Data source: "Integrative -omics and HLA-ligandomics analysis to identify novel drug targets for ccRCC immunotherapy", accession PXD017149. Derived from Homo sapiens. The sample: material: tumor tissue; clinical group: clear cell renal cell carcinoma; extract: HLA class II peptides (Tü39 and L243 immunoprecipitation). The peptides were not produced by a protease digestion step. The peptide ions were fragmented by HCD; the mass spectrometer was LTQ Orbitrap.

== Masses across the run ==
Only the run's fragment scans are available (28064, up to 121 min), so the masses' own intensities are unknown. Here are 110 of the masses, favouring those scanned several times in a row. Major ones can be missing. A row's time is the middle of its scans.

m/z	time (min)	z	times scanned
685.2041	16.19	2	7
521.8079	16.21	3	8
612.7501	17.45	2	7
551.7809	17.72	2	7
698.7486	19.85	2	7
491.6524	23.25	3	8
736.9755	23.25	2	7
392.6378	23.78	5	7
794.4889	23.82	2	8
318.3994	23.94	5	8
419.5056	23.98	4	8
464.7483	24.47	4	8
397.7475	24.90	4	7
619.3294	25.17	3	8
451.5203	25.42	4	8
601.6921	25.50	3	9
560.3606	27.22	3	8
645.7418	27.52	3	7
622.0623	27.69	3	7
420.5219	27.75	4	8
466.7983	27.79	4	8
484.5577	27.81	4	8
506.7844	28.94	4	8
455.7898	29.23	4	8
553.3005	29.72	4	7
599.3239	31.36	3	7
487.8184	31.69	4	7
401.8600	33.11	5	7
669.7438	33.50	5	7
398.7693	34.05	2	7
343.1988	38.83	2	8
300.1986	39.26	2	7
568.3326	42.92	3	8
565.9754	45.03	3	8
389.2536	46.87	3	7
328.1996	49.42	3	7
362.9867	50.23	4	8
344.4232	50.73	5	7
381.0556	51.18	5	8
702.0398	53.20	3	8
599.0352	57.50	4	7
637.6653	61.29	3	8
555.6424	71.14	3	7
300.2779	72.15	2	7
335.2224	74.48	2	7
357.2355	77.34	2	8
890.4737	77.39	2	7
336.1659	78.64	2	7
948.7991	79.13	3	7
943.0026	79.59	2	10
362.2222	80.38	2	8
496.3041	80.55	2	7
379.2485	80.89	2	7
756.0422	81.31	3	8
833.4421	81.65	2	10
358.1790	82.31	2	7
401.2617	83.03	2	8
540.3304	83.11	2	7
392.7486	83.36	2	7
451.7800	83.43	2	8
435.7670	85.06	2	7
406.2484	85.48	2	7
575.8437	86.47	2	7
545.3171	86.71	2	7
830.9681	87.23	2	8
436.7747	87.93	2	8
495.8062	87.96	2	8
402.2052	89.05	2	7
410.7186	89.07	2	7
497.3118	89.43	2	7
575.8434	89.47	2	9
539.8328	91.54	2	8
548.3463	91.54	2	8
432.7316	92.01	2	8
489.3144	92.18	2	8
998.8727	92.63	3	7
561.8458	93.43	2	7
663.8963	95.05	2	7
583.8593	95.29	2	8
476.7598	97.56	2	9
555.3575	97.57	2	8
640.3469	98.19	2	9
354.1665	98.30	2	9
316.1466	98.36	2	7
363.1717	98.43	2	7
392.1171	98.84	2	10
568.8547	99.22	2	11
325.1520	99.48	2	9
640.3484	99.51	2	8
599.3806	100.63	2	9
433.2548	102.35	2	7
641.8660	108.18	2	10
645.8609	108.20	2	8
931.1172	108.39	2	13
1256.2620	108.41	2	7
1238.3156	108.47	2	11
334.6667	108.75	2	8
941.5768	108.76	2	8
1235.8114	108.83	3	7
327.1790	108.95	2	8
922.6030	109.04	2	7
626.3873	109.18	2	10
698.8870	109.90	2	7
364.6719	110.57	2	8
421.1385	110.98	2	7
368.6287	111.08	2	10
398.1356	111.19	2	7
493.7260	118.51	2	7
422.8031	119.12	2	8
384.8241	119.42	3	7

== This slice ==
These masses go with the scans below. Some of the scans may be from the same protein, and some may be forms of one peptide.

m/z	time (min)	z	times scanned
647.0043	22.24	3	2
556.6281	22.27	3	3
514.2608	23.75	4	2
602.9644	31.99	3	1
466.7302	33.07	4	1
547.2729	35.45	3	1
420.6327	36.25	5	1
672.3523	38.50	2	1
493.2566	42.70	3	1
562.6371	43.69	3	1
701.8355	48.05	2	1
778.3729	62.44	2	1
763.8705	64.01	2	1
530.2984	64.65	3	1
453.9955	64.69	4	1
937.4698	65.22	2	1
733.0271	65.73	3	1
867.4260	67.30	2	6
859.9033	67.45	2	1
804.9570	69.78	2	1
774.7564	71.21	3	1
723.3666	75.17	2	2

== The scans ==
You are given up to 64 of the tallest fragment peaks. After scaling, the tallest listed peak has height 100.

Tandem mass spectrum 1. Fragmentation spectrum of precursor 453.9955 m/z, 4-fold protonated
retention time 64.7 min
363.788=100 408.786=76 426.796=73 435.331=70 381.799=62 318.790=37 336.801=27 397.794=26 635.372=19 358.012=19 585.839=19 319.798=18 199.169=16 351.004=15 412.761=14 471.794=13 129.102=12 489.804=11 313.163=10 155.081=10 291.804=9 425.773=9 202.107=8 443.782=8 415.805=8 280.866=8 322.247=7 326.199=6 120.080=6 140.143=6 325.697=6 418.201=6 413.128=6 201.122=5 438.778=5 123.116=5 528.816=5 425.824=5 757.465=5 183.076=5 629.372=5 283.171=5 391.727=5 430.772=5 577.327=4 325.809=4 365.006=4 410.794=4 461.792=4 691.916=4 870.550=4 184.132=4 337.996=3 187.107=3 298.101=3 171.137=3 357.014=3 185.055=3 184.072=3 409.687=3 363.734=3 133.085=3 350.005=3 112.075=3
Top candidate: EADDIVNWLKKRTGPA (high, 90%)
Marked peaks: 635.372 = y(11)++; 585.839 = y(10)++; 413.128 = b(4)-H2O; 528.816 = y(9)++; 757.465 = y(7); 183.076 = b(2)-H2O; 629.372 = y(6); 577.327 = y(10)-NH3++; 691.916 = y(12)++; 870.550 = y(8); 187.107 = y(2); 298.101 = b(3)-H2O

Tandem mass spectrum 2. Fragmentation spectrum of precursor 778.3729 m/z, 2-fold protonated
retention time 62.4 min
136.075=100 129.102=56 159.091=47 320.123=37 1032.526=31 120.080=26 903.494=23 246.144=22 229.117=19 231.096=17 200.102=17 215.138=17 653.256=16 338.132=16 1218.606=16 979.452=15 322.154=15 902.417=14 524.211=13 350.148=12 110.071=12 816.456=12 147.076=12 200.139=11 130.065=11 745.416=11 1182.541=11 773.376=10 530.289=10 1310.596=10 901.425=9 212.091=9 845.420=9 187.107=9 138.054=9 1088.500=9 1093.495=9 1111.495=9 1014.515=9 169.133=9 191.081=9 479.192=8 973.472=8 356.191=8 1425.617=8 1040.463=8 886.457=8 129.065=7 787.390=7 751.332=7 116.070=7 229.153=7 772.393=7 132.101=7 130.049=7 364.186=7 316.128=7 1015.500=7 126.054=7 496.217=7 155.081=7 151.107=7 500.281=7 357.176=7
Top candidate: SSYWESAKTAAQNL (very high, 99%)
Marked peaks: 136.075 = imm. Y; 159.091 = imm. W; 320.123 = b(3)-H2O; 1032.526 = y(10); 903.494 = y(9); 246.144 = y(2); 229.117 = y(2)-NH3; 200.102 = AQ internal; 653.256 = b(5); 338.132 = b(3); 1218.606 = y(11); 322.154 = YW-CO internal; 524.211 = b(4); 350.148 = YW internal; 816.456 = y(8); 147.076 = a(2); 200.139 = AK internal; 745.416 = y(7); 1182.541 = b(11); 1310.596 = b(12); 1093.495 = b(10)-H2O; 1111.495 = b(10); 1014.515 = y(10)-H2O; 479.192 = YWE internal; 356.191 = y(3)-H2O; 1040.463 = b(9); 886.457 = y(9)-NH3; 132.101 = y(1); 316.128 = WE internal; 1015.500 = y(10)-NH3; 496.217 = a(4); 357.176 = y(3)-NH3

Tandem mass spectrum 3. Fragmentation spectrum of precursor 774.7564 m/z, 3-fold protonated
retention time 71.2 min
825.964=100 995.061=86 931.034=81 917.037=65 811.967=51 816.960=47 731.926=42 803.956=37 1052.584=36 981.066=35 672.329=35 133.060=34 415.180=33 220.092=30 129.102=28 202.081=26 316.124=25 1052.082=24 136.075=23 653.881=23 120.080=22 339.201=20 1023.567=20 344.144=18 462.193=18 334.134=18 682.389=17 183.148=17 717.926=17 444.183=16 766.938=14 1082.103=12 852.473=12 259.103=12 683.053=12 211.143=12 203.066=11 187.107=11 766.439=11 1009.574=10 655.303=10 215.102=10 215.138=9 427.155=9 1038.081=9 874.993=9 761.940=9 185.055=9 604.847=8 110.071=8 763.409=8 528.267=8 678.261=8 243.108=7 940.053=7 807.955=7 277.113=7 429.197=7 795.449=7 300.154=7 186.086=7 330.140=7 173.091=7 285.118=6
Top candidate: AGRDLSRLPQLVGVSTPLQGGSN (high, 90%)
Marked peaks: 825.964 = b(16)++; 995.061 = b(19)++; 931.034 = b(18)++; 816.960 = b(16)-H2O++; 731.926 = b(14)++; 1052.584 = b(21)++ 13C; 672.329 = y(7); 133.060 = y(1); 220.092 = y(2); 202.081 = y(2)-H2O; 316.124 = y(4)-H2O; 1052.082 = b(21)++; 653.881 = b(12)++; 339.201 = LPQ internal; 1023.567 = b(20)++; 462.193 = y(5); 334.134 = y(4); 682.389 = b(13)++; 183.148 = LP-CO internal; 444.183 = y(5)-H2O; 766.938 = b(15)-H2O++ 13C; 852.473 = b(8)-NH3; 259.103 = y(3)-H2O; 211.143 = LP internal; 203.066 = y(2)-NH3; 187.107 = VS internal; 766.439 = b(15)-H2O++; 655.303 = y(7)-NH3; 243.108 = QGG internal; 277.113 = y(3); 186.086 = QG internal; 330.140 = QGGS internal

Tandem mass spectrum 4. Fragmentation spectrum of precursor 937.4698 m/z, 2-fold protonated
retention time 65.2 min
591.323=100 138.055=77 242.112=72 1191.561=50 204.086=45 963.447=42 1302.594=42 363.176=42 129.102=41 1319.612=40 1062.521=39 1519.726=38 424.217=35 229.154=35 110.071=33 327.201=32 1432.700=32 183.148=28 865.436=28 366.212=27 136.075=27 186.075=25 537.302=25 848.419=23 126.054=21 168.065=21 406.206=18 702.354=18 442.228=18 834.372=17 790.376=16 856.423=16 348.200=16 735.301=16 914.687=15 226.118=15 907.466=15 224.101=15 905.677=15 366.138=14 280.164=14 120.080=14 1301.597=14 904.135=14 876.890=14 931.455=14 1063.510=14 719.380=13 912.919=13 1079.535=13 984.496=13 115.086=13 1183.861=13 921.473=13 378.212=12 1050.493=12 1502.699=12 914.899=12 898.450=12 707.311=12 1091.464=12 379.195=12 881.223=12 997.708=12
Top candidate: SGPLSLQEVDEQPQHPL (very high, 99%)
Marked peaks: 591.323 = y(5); 242.112 = b(3); 1191.561 = y(10); 963.447 = y(8); 1302.594 = y(11)-NH3; 363.176 = PQH internal; 1319.612 = y(11); 1062.521 = y(9); 1519.726 = y(13); 424.217 = b(5)-H2O; 229.154 = y(2); 110.071 = imm. H; 1432.700 = y(12); 865.436 = y(15)++; 366.212 = y(3); 537.302 = b(6)-H2O; 848.419 = y(7); 702.354 = y(6)-NH3; 442.228 = b(5); 856.423 = y(15)-H2O++; 348.200 = y(3)-H2O; 226.118 = QP internal; 224.101 = b(3)-H2O; 1301.597 = y(11)-H2O; 719.380 = y(6); 1502.699 = y(13)-NH3

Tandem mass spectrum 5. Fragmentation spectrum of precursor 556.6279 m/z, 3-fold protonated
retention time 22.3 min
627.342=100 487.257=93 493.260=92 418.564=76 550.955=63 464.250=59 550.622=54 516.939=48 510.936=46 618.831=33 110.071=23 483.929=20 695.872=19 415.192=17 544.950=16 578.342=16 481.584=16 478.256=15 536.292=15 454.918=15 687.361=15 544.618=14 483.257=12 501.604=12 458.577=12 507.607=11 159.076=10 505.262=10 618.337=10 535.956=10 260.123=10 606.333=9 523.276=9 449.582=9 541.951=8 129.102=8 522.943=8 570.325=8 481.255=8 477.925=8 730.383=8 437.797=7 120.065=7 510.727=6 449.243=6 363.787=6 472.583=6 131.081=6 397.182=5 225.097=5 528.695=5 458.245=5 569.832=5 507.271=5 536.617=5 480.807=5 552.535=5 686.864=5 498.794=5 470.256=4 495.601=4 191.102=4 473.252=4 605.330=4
Top candidate: GRRTLRVQGNDHSAT (high, 90%)
Marked peaks: 627.342 = b(11)++; 550.955 = precursor-NH3+++; 550.622 = precursor-H2O+++; 618.831 = b(11)-NH3++; 110.071 = imm. H; 695.872 = b(12)++; 415.192 = y(4); 687.361 = b(12)-NH3++; 618.337 = b(11)-H2O++; 260.123 = y(3)-H2O; 730.383 = b(13)-H2O++; 120.065 = y(1); 397.182 = y(4)-H2O; 569.832 = b(10)++; 686.864 = b(12)-H2O++; 191.102 = y(2)

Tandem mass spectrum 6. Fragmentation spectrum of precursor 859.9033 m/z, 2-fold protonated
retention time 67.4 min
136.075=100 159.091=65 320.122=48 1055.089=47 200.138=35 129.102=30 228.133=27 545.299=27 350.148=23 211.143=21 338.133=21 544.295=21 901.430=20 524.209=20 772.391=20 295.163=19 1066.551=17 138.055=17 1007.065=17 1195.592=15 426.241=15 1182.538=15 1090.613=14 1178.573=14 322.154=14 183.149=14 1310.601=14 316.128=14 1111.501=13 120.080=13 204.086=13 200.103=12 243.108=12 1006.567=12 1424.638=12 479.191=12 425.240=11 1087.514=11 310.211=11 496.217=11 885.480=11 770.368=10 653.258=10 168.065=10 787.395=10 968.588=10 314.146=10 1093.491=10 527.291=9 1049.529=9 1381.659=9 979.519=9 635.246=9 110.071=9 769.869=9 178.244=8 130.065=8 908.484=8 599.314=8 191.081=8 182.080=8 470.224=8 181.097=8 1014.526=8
Relative to scan 2, this peptide measures about 163.06 Da heavier. The peaks in common include that scan's b(3), b(4), b(5), b(10), b(11) and b(12). Moved by the same mass: that scan's y(1) to 295.163 (y(2) here), y(7) to 908.484 (y(8) here), y(8) to 979.519 (y(9) here), y(9) to 1066.551 (y(10) here), y(10) to 1195.592 (y(11) here).
Top candidate: SSYWESAKTAAQNLY (very high, 99%)
Marked peaks: 136.075 = imm. Y; 159.091 = imm. W; 320.122 = b(3)-H2O; 200.138 = AK internal; 228.133 = NL internal; 350.148 = YW internal; 338.133 = b(3); 524.209 = b(4); 295.163 = y(2); 1066.551 = y(10); 1195.592 = y(11); 1182.538 = b(11); 1178.573 = y(11)-NH3; 322.154 = YW-CO internal; 1310.601 = b(12); 316.128 = WE internal; 1111.501 = b(10); 200.103 = AQ internal; 243.108 = QN internal; 1424.638 = b(13); 479.191 = YWE internal; 496.217 = a(4); 653.258 = b(5); 314.146 = AQN internal; 1093.491 = b(10)-H2O; 1049.529 = y(10)-NH3; 1381.659 = y(12); 979.519 = y(9); 635.246 = b(5)-H2O; 908.484 = y(8); 182.080 = y(1)

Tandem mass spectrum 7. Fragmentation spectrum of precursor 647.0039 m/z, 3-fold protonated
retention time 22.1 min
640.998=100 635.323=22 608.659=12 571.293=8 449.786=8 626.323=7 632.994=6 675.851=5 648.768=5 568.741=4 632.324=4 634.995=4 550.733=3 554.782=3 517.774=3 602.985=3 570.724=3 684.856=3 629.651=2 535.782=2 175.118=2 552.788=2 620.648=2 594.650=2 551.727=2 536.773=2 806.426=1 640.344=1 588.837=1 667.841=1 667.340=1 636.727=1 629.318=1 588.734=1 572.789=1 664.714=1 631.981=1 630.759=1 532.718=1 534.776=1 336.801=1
Top candidate: DGRRTLRVQGNDHSATR (low, 60%)
Marked peaks: 640.998 = precursor-H2O+++; 608.659 = y(16)+++; 571.293 = y(5); 675.851 = b(12)-H2O++; 684.856 = b(12)++; 175.118 = y(1)

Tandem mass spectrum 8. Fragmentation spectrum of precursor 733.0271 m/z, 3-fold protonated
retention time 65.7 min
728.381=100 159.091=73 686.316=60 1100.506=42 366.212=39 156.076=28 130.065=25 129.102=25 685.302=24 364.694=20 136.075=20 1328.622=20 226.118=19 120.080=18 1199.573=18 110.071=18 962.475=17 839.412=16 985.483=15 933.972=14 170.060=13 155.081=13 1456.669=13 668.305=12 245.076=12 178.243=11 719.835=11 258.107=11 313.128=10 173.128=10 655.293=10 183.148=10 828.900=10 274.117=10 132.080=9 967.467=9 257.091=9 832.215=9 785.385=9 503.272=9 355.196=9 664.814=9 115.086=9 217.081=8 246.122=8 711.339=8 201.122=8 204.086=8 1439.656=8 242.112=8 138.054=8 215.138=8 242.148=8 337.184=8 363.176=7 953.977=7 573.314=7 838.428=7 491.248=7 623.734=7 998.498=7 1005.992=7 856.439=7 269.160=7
Top candidate: WSGPLSLQEVDEQPQHPLH (very high, 99%)
Marked peaks: 728.381 = y(6); 159.091 = imm. W; 1100.506 = y(9); 366.212 = y(3); 156.076 = y(1); 364.694 = y(6)++; 1328.622 = y(11); 226.118 = QP internal; 1199.573 = y(10); 110.071 = imm. H; 962.475 = y(17)++; 839.412 = y(7)-NH3; 985.483 = y(8); 933.972 = y(16)++; 155.081 = GP internal; 1456.669 = y(12); 245.076 = DE internal; 719.835 = y(12)-H2O++; 258.107 = QE internal; 313.128 = b(3)-H2O; 173.128 = LS-CO internal; 828.900 = y(14)++; 274.117 = b(2); 967.467 = y(8)-H2O; 785.385 = y(13)++; 503.272 = y(4); 355.196 = SGPL internal; 664.814 = y(11)++; 217.081 = DE-CO internal; 246.122 = a(2); 201.122 = LS internal; 1439.656 = y(12)-NH3; 242.112 = SGP internal; 242.148 = LQ internal; 363.176 = PQH internal; 953.977 = y(17)-NH3++; 573.314 = PQHPL internal; 998.498 = b(9); 1005.992 = y(18)++; 856.439 = y(7); 269.160 = y(2)

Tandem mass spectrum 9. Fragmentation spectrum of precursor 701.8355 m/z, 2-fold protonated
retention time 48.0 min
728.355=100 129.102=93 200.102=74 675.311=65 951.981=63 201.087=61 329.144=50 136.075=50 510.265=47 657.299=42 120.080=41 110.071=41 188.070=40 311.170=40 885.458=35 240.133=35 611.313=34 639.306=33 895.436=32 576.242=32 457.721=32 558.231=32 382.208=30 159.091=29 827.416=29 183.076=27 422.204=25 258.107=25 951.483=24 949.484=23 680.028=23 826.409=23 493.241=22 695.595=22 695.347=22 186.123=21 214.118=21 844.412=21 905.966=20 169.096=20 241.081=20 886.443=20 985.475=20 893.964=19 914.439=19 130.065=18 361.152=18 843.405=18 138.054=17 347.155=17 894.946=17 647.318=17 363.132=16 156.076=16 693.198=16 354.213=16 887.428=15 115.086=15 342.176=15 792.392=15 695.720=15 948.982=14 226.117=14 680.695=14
Top candidate: GGVM[Oxidation]SGAVPAAAAQEA (very high, 99%)
Marked peaks: 728.355 = y(8); 675.311 = b(8); 201.087 = y(2)-H2O; 329.144 = y(3)-H2O; 510.265 = PAAAAQ internal; 657.299 = b(8)-H2O; 311.170 = PAAA internal; 240.133 = PAA internal; 611.313 = b(8)-CH4SO; 576.242 = b(7); 558.231 = b(7)-H2O; 382.208 = PAAAA internal; 827.416 = y(9); 186.123 = a(3); 214.118 = b(3); 886.443 = a(11); 985.475 = b(12); 914.439 = b(11); 361.152 = b(4); 843.405 = b(10); 347.155 = y(3); 647.318 = a(8); 363.132 = M[Oxidation]SGA internal; 342.176 = AAAQ internal

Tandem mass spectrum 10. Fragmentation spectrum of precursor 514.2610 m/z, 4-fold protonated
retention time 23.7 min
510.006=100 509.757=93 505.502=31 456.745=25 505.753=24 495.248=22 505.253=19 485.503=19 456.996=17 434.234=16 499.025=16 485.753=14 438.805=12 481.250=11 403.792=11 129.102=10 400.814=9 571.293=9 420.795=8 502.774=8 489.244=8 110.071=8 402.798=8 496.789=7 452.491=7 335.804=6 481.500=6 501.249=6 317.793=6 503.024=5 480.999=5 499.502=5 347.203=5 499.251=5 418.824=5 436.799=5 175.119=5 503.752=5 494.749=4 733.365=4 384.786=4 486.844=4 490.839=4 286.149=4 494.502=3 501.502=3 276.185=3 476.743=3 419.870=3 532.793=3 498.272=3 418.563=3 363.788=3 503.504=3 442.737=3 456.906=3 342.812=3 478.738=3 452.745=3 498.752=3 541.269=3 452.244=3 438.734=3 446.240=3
Top candidate: DDGRRTLRVQGNDHSATR (high, 90%)
Marked peaks: 510.006 = precursor-NH3++++; 509.757 = precursor-H2O++++; 456.745 = y(16)++++; 495.248 = b(13)+++; 485.503 = y(17)++++; 456.996 = y(16)++++ 13C; 434.234 = y(4); 485.753 = y(17)++++ 13C; 571.293 = y(5); 110.071 = imm. H; 347.203 = y(3); 175.119 = y(1); 733.365 = b(13)-H2O++; 286.149 = y(5)++; 456.906 = b(12)+++

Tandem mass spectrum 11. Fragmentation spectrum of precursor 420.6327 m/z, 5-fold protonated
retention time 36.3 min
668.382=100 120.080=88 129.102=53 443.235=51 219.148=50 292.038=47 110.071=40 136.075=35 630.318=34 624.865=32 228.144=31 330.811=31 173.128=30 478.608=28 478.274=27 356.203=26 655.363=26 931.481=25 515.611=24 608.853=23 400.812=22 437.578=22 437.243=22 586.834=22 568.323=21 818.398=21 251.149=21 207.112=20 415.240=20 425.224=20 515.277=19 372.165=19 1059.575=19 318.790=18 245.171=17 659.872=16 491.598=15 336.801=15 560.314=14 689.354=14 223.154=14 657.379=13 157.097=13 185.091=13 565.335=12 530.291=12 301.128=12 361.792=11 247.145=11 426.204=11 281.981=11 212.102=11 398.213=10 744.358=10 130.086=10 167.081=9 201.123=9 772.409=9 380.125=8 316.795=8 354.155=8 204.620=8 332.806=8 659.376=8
Top candidate: RAQSIAYHLKIEEQREK (very high, 99%)
Marked peaks: 129.102 = y(1)-H2O; 443.235 = b(4); 110.071 = imm. H; 136.075 = imm. Y; 228.144 = b(2); 356.203 = b(3); 655.363 = y(10)++; 931.481 = y(7); 515.611 = y(12)+++ 13C; 437.578 = y(10)+++ 13C; 437.243 = y(10)+++; 586.834 = y(9)++; 818.398 = y(6); 415.240 = a(4); 425.224 = b(4)-H2O; 515.277 = y(12)+++; 372.165 = AYH internal; 1059.575 = y(8); 491.598 = y(11)+++; 560.314 = y(4); 689.354 = y(5); 530.291 = y(8)++; 426.204 = b(4)-NH3; 130.086 = y(1)-NH3; 772.409 = y(12)++

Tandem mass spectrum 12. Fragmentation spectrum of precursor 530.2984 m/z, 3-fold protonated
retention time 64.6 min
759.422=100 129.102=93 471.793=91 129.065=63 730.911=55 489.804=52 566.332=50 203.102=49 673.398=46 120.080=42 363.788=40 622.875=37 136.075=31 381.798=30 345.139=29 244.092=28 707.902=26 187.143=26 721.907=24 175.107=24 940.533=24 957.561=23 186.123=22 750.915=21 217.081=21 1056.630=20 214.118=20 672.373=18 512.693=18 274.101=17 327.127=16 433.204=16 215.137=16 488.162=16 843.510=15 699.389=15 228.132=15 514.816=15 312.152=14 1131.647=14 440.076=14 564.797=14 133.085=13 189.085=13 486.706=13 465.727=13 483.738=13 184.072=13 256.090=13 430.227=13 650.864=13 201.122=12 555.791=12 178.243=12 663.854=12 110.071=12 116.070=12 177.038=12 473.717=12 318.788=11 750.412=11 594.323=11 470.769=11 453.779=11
Top candidate: AGDTIFNRAKLLNVG (very high, 99%)
Marked peaks: 759.422 = y(14)++; 129.065 = b(2); 730.911 = y(13)++; 566.332 = y(10)++; 673.398 = y(12)++; 120.080 = imm. F; 622.875 = y(11)++; 345.139 = b(4); 244.092 = b(3); 721.907 = y(13)-H2O++; 175.107 = y(2); 750.915 = y(14)-NH3++; 274.101 = GDT internal; 327.127 = b(4)-H2O; 256.090 = GDT-H2O internal; 650.864 = b(12)++; 750.412 = y(14)-H2O++; 594.323 = b(11)++

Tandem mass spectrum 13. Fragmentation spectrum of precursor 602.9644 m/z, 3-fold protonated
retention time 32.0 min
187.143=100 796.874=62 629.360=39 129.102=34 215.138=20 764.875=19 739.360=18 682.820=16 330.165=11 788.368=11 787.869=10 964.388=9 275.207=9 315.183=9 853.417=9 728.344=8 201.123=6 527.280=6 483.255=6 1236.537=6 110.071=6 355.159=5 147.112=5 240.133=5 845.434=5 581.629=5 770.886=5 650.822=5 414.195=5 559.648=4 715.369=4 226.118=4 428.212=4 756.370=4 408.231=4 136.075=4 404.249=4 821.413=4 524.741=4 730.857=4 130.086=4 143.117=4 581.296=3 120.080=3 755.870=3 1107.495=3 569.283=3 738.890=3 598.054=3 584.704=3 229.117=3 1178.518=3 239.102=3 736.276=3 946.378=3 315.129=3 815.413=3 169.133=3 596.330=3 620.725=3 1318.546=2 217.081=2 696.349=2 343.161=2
Top candidate: TLDIKEDM[Oxidation]SEPQEKK (very high, 99%)
Marked peaks: 187.143 = a(2); 796.874 = y(13)++; 629.360 = y(5); 129.102 = y(1)-H2O; 215.138 = b(2); 764.875 = y(13)-CH4SO++; 739.360 = y(12)++; 682.820 = y(11)++; 330.165 = b(3); 788.368 = y(13)-NH3++; 787.869 = y(13)-H2O++; 275.207 = y(2); 315.183 = y(5)++; 853.417 = y(14)++; 201.123 = LD-CO internal; 483.255 = PQEK internal; 1236.537 = y(10); 355.159 = EPQ internal; 147.112 = y(1); 845.434 = y(7); 581.629 = precursor-CH4SO+++; 650.822 = y(11)-CH4SO++; 226.118 = PQ internal; 404.249 = y(3); 821.413 = y(14)-CH4SO++; 130.086 = y(1)-NH3; 1107.495 = y(9); 569.283 = y(14)+++; 229.117 = LD internal; 1178.518 = b(10); 815.413 = b(7); 217.081 = SE internal

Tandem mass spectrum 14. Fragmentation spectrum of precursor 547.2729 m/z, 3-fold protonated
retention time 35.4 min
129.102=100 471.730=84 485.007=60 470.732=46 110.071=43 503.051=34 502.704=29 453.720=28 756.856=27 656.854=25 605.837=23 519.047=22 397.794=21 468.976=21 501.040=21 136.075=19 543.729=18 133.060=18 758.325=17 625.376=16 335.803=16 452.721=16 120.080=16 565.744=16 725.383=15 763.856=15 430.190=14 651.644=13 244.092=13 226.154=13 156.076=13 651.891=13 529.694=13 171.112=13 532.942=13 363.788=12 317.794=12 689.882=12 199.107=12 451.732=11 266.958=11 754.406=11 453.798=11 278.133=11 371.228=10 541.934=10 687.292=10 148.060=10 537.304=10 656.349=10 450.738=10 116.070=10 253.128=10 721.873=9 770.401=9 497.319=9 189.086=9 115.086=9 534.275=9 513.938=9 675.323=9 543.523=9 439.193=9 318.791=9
Top candidate: INRLQQEATEHATE (high, 90%)
Marked peaks: 110.071 = imm. H; 758.325 = y(7); 625.376 = b(5); 763.856 = y(13)++; 687.292 = y(6); 148.060 = y(1); 497.319 = b(4); 439.193 = y(4)-H2O

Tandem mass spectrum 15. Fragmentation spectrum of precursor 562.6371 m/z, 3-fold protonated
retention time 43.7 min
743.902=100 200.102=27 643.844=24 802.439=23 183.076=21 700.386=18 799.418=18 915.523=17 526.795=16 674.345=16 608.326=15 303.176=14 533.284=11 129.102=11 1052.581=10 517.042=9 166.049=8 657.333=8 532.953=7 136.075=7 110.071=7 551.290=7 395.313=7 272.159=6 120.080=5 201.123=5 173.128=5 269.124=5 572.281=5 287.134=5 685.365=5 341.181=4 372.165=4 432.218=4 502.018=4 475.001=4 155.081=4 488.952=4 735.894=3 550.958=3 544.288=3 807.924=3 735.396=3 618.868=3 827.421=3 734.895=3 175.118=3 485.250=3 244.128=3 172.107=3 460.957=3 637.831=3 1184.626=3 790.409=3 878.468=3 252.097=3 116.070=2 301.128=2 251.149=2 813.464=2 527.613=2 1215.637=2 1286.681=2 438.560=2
Top candidate: AQSIAYHLKIEEQR (very high, 99%)
Marked peaks: 743.902 = y(12)++; 200.102 = b(2); 643.844 = y(10)++; 802.439 = y(6); 183.076 = b(2)-NH3; 700.386 = y(11)++; 799.418 = y(13)-NH3++; 915.523 = y(7); 526.795 = y(8)++; 674.345 = y(5); 608.326 = y(9)++; 303.176 = y(2); 1052.581 = y(8); 136.075 = imm. Y; 110.071 = imm. H; 272.159 = SIA internal; 201.123 = SI internal; 173.128 = SI-CO internal; 269.124 = b(3)-H2O; 287.134 = b(3); 372.165 = AYH internal; 432.218 = y(3); 735.894 = y(12)-H2O++ 13C2; 807.924 = y(13)++; 735.396 = y(12)-H2O++ 13C; 734.895 = y(12)-H2O++; 175.118 = y(1); 485.250 = IAYH internal; 172.107 = a(2); 301.128 = YH internal; 251.149 = HL internal; 1215.637 = y(9); 1286.681 = y(10)

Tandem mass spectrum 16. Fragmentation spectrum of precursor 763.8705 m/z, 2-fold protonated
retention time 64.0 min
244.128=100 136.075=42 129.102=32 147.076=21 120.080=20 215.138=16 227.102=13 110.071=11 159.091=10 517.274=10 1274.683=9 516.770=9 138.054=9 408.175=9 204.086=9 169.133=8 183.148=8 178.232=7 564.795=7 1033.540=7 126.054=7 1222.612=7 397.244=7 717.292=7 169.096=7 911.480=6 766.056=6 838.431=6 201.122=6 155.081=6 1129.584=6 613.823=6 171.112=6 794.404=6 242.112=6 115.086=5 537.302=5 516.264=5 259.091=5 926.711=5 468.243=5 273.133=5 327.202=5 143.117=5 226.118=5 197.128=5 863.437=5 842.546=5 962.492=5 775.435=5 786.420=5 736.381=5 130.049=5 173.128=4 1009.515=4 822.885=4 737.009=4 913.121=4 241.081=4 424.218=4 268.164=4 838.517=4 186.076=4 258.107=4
Top candidate: SGPLSLQEVDEQPQ (high, 90%)
Marked peaks: 244.128 = y(2); 147.076 = y(1); 227.102 = y(2)-NH3; 911.480 = b(9); 794.404 = b(8)-H2O; 242.112 = b(3); 537.302 = b(6)-H2O; 226.118 = y(2)-H2O; 130.049 = y(1)-NH3; 424.218 = b(5)-H2O; 268.164 = GPL internal

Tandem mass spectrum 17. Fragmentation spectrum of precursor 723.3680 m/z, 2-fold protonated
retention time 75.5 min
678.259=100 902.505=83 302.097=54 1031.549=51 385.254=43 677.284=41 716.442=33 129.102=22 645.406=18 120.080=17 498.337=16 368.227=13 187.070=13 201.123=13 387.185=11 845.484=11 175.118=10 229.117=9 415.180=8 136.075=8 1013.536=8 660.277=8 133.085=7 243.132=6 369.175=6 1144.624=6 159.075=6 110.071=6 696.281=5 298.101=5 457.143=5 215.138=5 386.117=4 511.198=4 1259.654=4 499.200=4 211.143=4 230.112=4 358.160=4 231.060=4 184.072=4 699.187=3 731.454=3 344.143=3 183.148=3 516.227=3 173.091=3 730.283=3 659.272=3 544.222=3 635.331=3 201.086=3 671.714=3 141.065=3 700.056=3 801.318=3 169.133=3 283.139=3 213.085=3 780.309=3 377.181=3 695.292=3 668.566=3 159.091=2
Top candidate: ADDLEGEAFLPLR (very high, 99%)
Marked peaks: 902.505 = y(8); 302.097 = b(3); 1031.549 = y(9); 385.254 = y(3); 716.442 = y(6); 645.406 = y(5); 120.080 = imm. F; 498.337 = y(4); 368.227 = y(3)-NH3; 187.070 = b(2); 201.123 = DL-CO internal; 387.185 = a(4); 845.484 = y(7); 175.118 = y(1); 229.117 = DL internal; 415.180 = b(4); 1013.536 = y(9)-H2O; 243.132 = LE internal; 1144.624 = y(10); 159.075 = a(2); 215.138 = LE-CO internal; 1259.654 = y(11); 211.143 = LP internal; 358.160 = DLE internal; 231.060 = DD internal; 344.143 = DDL internal; 183.148 = LP-CO internal; 516.227 = a(5); 173.091 = EA-CO internal; 730.283 = b(7); 544.222 = b(5); 201.086 = EA internal; 801.318 = b(8)

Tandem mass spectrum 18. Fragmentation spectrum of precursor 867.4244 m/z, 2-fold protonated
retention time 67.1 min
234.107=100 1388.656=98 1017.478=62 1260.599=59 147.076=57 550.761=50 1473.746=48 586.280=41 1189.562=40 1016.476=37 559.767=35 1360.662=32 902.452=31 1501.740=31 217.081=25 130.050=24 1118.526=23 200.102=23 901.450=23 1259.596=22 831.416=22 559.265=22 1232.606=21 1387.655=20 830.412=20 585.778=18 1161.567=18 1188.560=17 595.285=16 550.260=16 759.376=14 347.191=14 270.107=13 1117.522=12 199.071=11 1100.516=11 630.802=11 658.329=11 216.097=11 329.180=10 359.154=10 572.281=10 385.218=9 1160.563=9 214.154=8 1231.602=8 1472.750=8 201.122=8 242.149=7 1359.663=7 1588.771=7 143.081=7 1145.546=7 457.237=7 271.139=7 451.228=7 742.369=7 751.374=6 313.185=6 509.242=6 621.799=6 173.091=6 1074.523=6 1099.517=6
Top candidate: AKEEMAVAADAATLVDE (moderate, 80%)
Marked peaks: 1016.476 = b(10); 130.050 = y(1)-H2O; 901.450 = b(9); 1259.596 = b(13); 1387.655 = y(14)-H2O; 830.412 = b(8); 759.376 = b(7); 329.180 = b(3); 1231.602 = a(13); 457.237 = y(4)-H2O; 451.228 = b(9)++; 1074.523 = y(11)

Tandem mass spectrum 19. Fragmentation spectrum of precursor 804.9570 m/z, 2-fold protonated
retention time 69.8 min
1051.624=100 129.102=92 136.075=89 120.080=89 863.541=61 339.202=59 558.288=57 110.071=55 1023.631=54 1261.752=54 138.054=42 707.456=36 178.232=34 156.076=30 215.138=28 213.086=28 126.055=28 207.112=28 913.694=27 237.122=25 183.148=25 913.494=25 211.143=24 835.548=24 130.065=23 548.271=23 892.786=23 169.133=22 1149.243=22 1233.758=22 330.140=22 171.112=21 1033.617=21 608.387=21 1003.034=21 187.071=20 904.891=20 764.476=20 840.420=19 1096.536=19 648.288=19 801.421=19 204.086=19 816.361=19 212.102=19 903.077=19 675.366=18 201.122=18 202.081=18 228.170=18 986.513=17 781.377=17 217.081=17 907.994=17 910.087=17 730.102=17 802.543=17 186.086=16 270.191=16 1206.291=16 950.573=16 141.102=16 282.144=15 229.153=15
Top candidate: RLPQLVGVSTPLQGGS (very high, 99%)
Marked peaks: 1051.624 = b(10); 863.541 = b(8); 339.202 = LPQ internal; 558.288 = y(6); 1023.631 = a(10); 1261.752 = b(12); 707.456 = b(6); 835.548 = a(8); 1233.758 = a(12); 330.140 = y(4)-H2O; 1033.617 = b(10)-H2O; 608.387 = b(5); 764.476 = b(7); 202.081 = y(3)-H2O; 270.191 = b(2); 950.573 = b(9)

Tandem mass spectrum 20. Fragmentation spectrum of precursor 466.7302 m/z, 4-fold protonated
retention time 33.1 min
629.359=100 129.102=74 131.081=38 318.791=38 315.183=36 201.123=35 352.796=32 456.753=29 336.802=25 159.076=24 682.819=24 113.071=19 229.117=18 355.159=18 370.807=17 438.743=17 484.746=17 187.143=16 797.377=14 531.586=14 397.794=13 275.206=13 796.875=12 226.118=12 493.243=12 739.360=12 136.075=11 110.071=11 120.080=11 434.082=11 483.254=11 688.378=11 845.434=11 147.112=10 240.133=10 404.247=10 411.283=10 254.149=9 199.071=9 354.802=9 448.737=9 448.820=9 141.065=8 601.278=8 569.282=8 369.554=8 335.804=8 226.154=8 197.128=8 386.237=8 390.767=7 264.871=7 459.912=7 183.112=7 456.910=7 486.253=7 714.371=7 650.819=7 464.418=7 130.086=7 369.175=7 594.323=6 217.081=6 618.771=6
Against scan 13, this peptide measures about 57.02 Da heavier. The peaks in common include scan 13's y(3), y(5), y(5)++, y(7), y(11)++, y(12)++, y(13)++ and y(14)+++.
Top candidate: GTLDIKEDM[Oxidation]SEPQEKK (very high, 99%)
Marked peaks: 629.359 = y(5); 129.102 = y(1)-H2O; 131.081 = a(2); 315.183 = y(5)++; 159.076 = b(2); 682.819 = y(11)++; 355.159 = EPQ internal; 797.377 = y(13)++ 13C; 531.586 = y(13)+++; 275.206 = y(2); 796.875 = y(13)++; 493.243 = y(12)+++; 739.360 = y(12)++; 483.254 = PQEK internal; 845.434 = y(7); 147.112 = y(1); 404.247 = y(3); 254.149 = b(3)-H2O; 141.065 = b(2)-H2O; 569.282 = y(14)+++; 386.237 = y(3)-H2O; 486.253 = DIKE internal; 650.819 = y(11)-CH4SO++; 130.086 = y(1)-NH3; 369.175 = b(4)-H2O; 618.771 = y(10)++

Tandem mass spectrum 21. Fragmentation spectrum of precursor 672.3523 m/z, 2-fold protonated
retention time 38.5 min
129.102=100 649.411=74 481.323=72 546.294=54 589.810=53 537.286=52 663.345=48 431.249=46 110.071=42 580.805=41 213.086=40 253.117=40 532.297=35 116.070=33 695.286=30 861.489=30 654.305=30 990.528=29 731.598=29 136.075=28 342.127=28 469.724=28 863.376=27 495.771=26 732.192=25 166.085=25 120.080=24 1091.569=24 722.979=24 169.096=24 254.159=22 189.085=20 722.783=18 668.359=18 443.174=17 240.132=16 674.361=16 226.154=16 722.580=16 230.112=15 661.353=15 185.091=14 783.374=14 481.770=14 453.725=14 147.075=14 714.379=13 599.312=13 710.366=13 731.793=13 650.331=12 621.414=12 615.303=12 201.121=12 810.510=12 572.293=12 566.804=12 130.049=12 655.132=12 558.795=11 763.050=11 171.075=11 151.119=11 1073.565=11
Top candidate: PRVKPAPDETSF (very high, 99%)
Marked peaks: 649.411 = b(6); 481.323 = b(4); 546.294 = b(10)++; 589.810 = b(11)++; 537.286 = b(10)-H2O++; 663.345 = precursor-H2O++; 431.249 = b(8)++; 580.805 = b(11)-H2O++; 213.086 = PD internal; 253.117 = y(2); 695.286 = y(6); 861.489 = b(8); 990.528 = b(9); 342.127 = PDE internal; 863.376 = y(8); 495.771 = b(9)++; 166.085 = y(1); 120.080 = imm. F; 1091.569 = b(10); 169.096 = PA internal; 254.159 = b(2); 189.085 = TS internal; 443.174 = PDET internal; 226.154 = KP internal; 185.091 = PD-CO internal; 621.414 = a(6); 615.303 = y(11)-NH3++; 171.075 = TS-H2O internal; 1073.565 = b(10)-H2O

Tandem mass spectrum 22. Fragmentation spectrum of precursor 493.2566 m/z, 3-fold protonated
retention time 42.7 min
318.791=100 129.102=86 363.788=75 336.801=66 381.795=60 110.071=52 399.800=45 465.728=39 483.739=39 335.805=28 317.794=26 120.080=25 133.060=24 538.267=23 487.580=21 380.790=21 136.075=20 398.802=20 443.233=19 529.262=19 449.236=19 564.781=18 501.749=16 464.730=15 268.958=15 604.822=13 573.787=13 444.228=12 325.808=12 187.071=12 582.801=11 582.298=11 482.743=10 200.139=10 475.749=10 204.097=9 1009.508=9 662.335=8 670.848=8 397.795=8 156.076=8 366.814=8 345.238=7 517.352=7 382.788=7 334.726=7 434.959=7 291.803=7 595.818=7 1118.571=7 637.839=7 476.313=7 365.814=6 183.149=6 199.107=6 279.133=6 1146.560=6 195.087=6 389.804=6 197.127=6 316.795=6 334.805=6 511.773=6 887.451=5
Top candidate: HGIRFFETSAKAN (very high, 99%)
Marked peaks: 110.071 = imm. H; 120.080 = imm. F; 133.060 = y(1); 538.267 = b(9)++; 487.580 = precursor-NH3+++; 529.262 = b(9)-H2O++; 564.781 = b(10)-H2O++; 573.787 = b(10)++; 444.228 = b(7)++; 187.071 = y(2)-NH3; 204.097 = y(2); 662.335 = y(12)-NH3++; 670.848 = y(12)++; 1118.571 = a(10); 637.839 = b(11)++; 1146.560 = b(10); 195.087 = b(2); 887.451 = b(7)

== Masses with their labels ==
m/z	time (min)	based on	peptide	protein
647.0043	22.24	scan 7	DGRRTLRVQGNDHSATR (uncertain)	ITIH4, if the peptide is right
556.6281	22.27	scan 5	GRRTLRVQGNDHSAT	ITIH4
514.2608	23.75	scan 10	DDGRRTLRVQGNDHSATR	ITIH4
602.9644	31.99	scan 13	TLDIKEDM[Oxidation]SEPQEKK	SPARCL1
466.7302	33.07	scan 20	GTLDIKEDM[Oxidation]SEPQEKK	SPARCL1
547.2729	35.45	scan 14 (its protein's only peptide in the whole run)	INRLQQEATEHATE	EMILIN1 (rests on one peptide)
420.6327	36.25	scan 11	RAQSIAYHLKIEEQREK	SPARCL1
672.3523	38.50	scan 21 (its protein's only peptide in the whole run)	PRVKPAPDETSF	ILF2 (rests on one peptide)
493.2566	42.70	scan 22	HGIRFFETSAKAN	RAB10
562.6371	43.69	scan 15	AQSIAYHLKIEEQR	SPARCL1
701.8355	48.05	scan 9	GGVM[Oxidation]SGAVPAAAAQEA	MRPL12
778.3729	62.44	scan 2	SSYWESAKTAAQNL	APOC2
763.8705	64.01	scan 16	SGPLSLQEVDEQPQ	PEBP1
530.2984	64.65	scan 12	AGDTIFNRAKLLNVG	B4GALT1
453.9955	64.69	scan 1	EADDIVNWLKKRTGPA	P4HB
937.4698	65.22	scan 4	SGPLSLQEVDEQPQHPL	PEBP1
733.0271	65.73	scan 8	WSGPLSLQEVDEQPQHPLH	PEBP1
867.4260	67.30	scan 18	AKEEMAVAADAATLVDE (uncertain)	-
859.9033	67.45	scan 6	SSYWESAKTAAQNLY	APOC2
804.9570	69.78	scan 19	RLPQLVGVSTPLQGGS	B4GALT1
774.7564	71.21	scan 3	AGRDLSRLPQLVGVSTPLQGGSN	B4GALT1
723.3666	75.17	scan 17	ADDLEGEAFLPLR	UNC13D

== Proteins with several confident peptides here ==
- Scans 2 and 6: 2 peptides of Apolipoprotein C-II (APOC2, P02655). These scans cover residues 45-59 of its 101 residues.
- Scans 3, 12 and 19: 3 peptides of Beta-1,4-galactosyltransferase 1 (B4GALT1, P15291). These scans cover residues 43-65 and 217-231 of its 398 residues.
- Scans 4, 8 and 16: 3 peptides of Phosphatidylethanolamine-binding protein 1 (PEBP1, P30086). These scans cover residues 8-26 of its 187 residues.
- Scans 5 and 10: 2 peptides of Inter-alpha-trypsin inhibitor heavy chain H4 (ITIH4, Q14624). These scans cover residues 891-908 of its 930 residues. Scan 7 may belong here too.
- Scans 11, 13, 15 and 20: 4 peptides of SPARC-like protein 1 (SPARCL1, Q14515). These scans cover residues 118-133 and 373-389 of its 664 residues.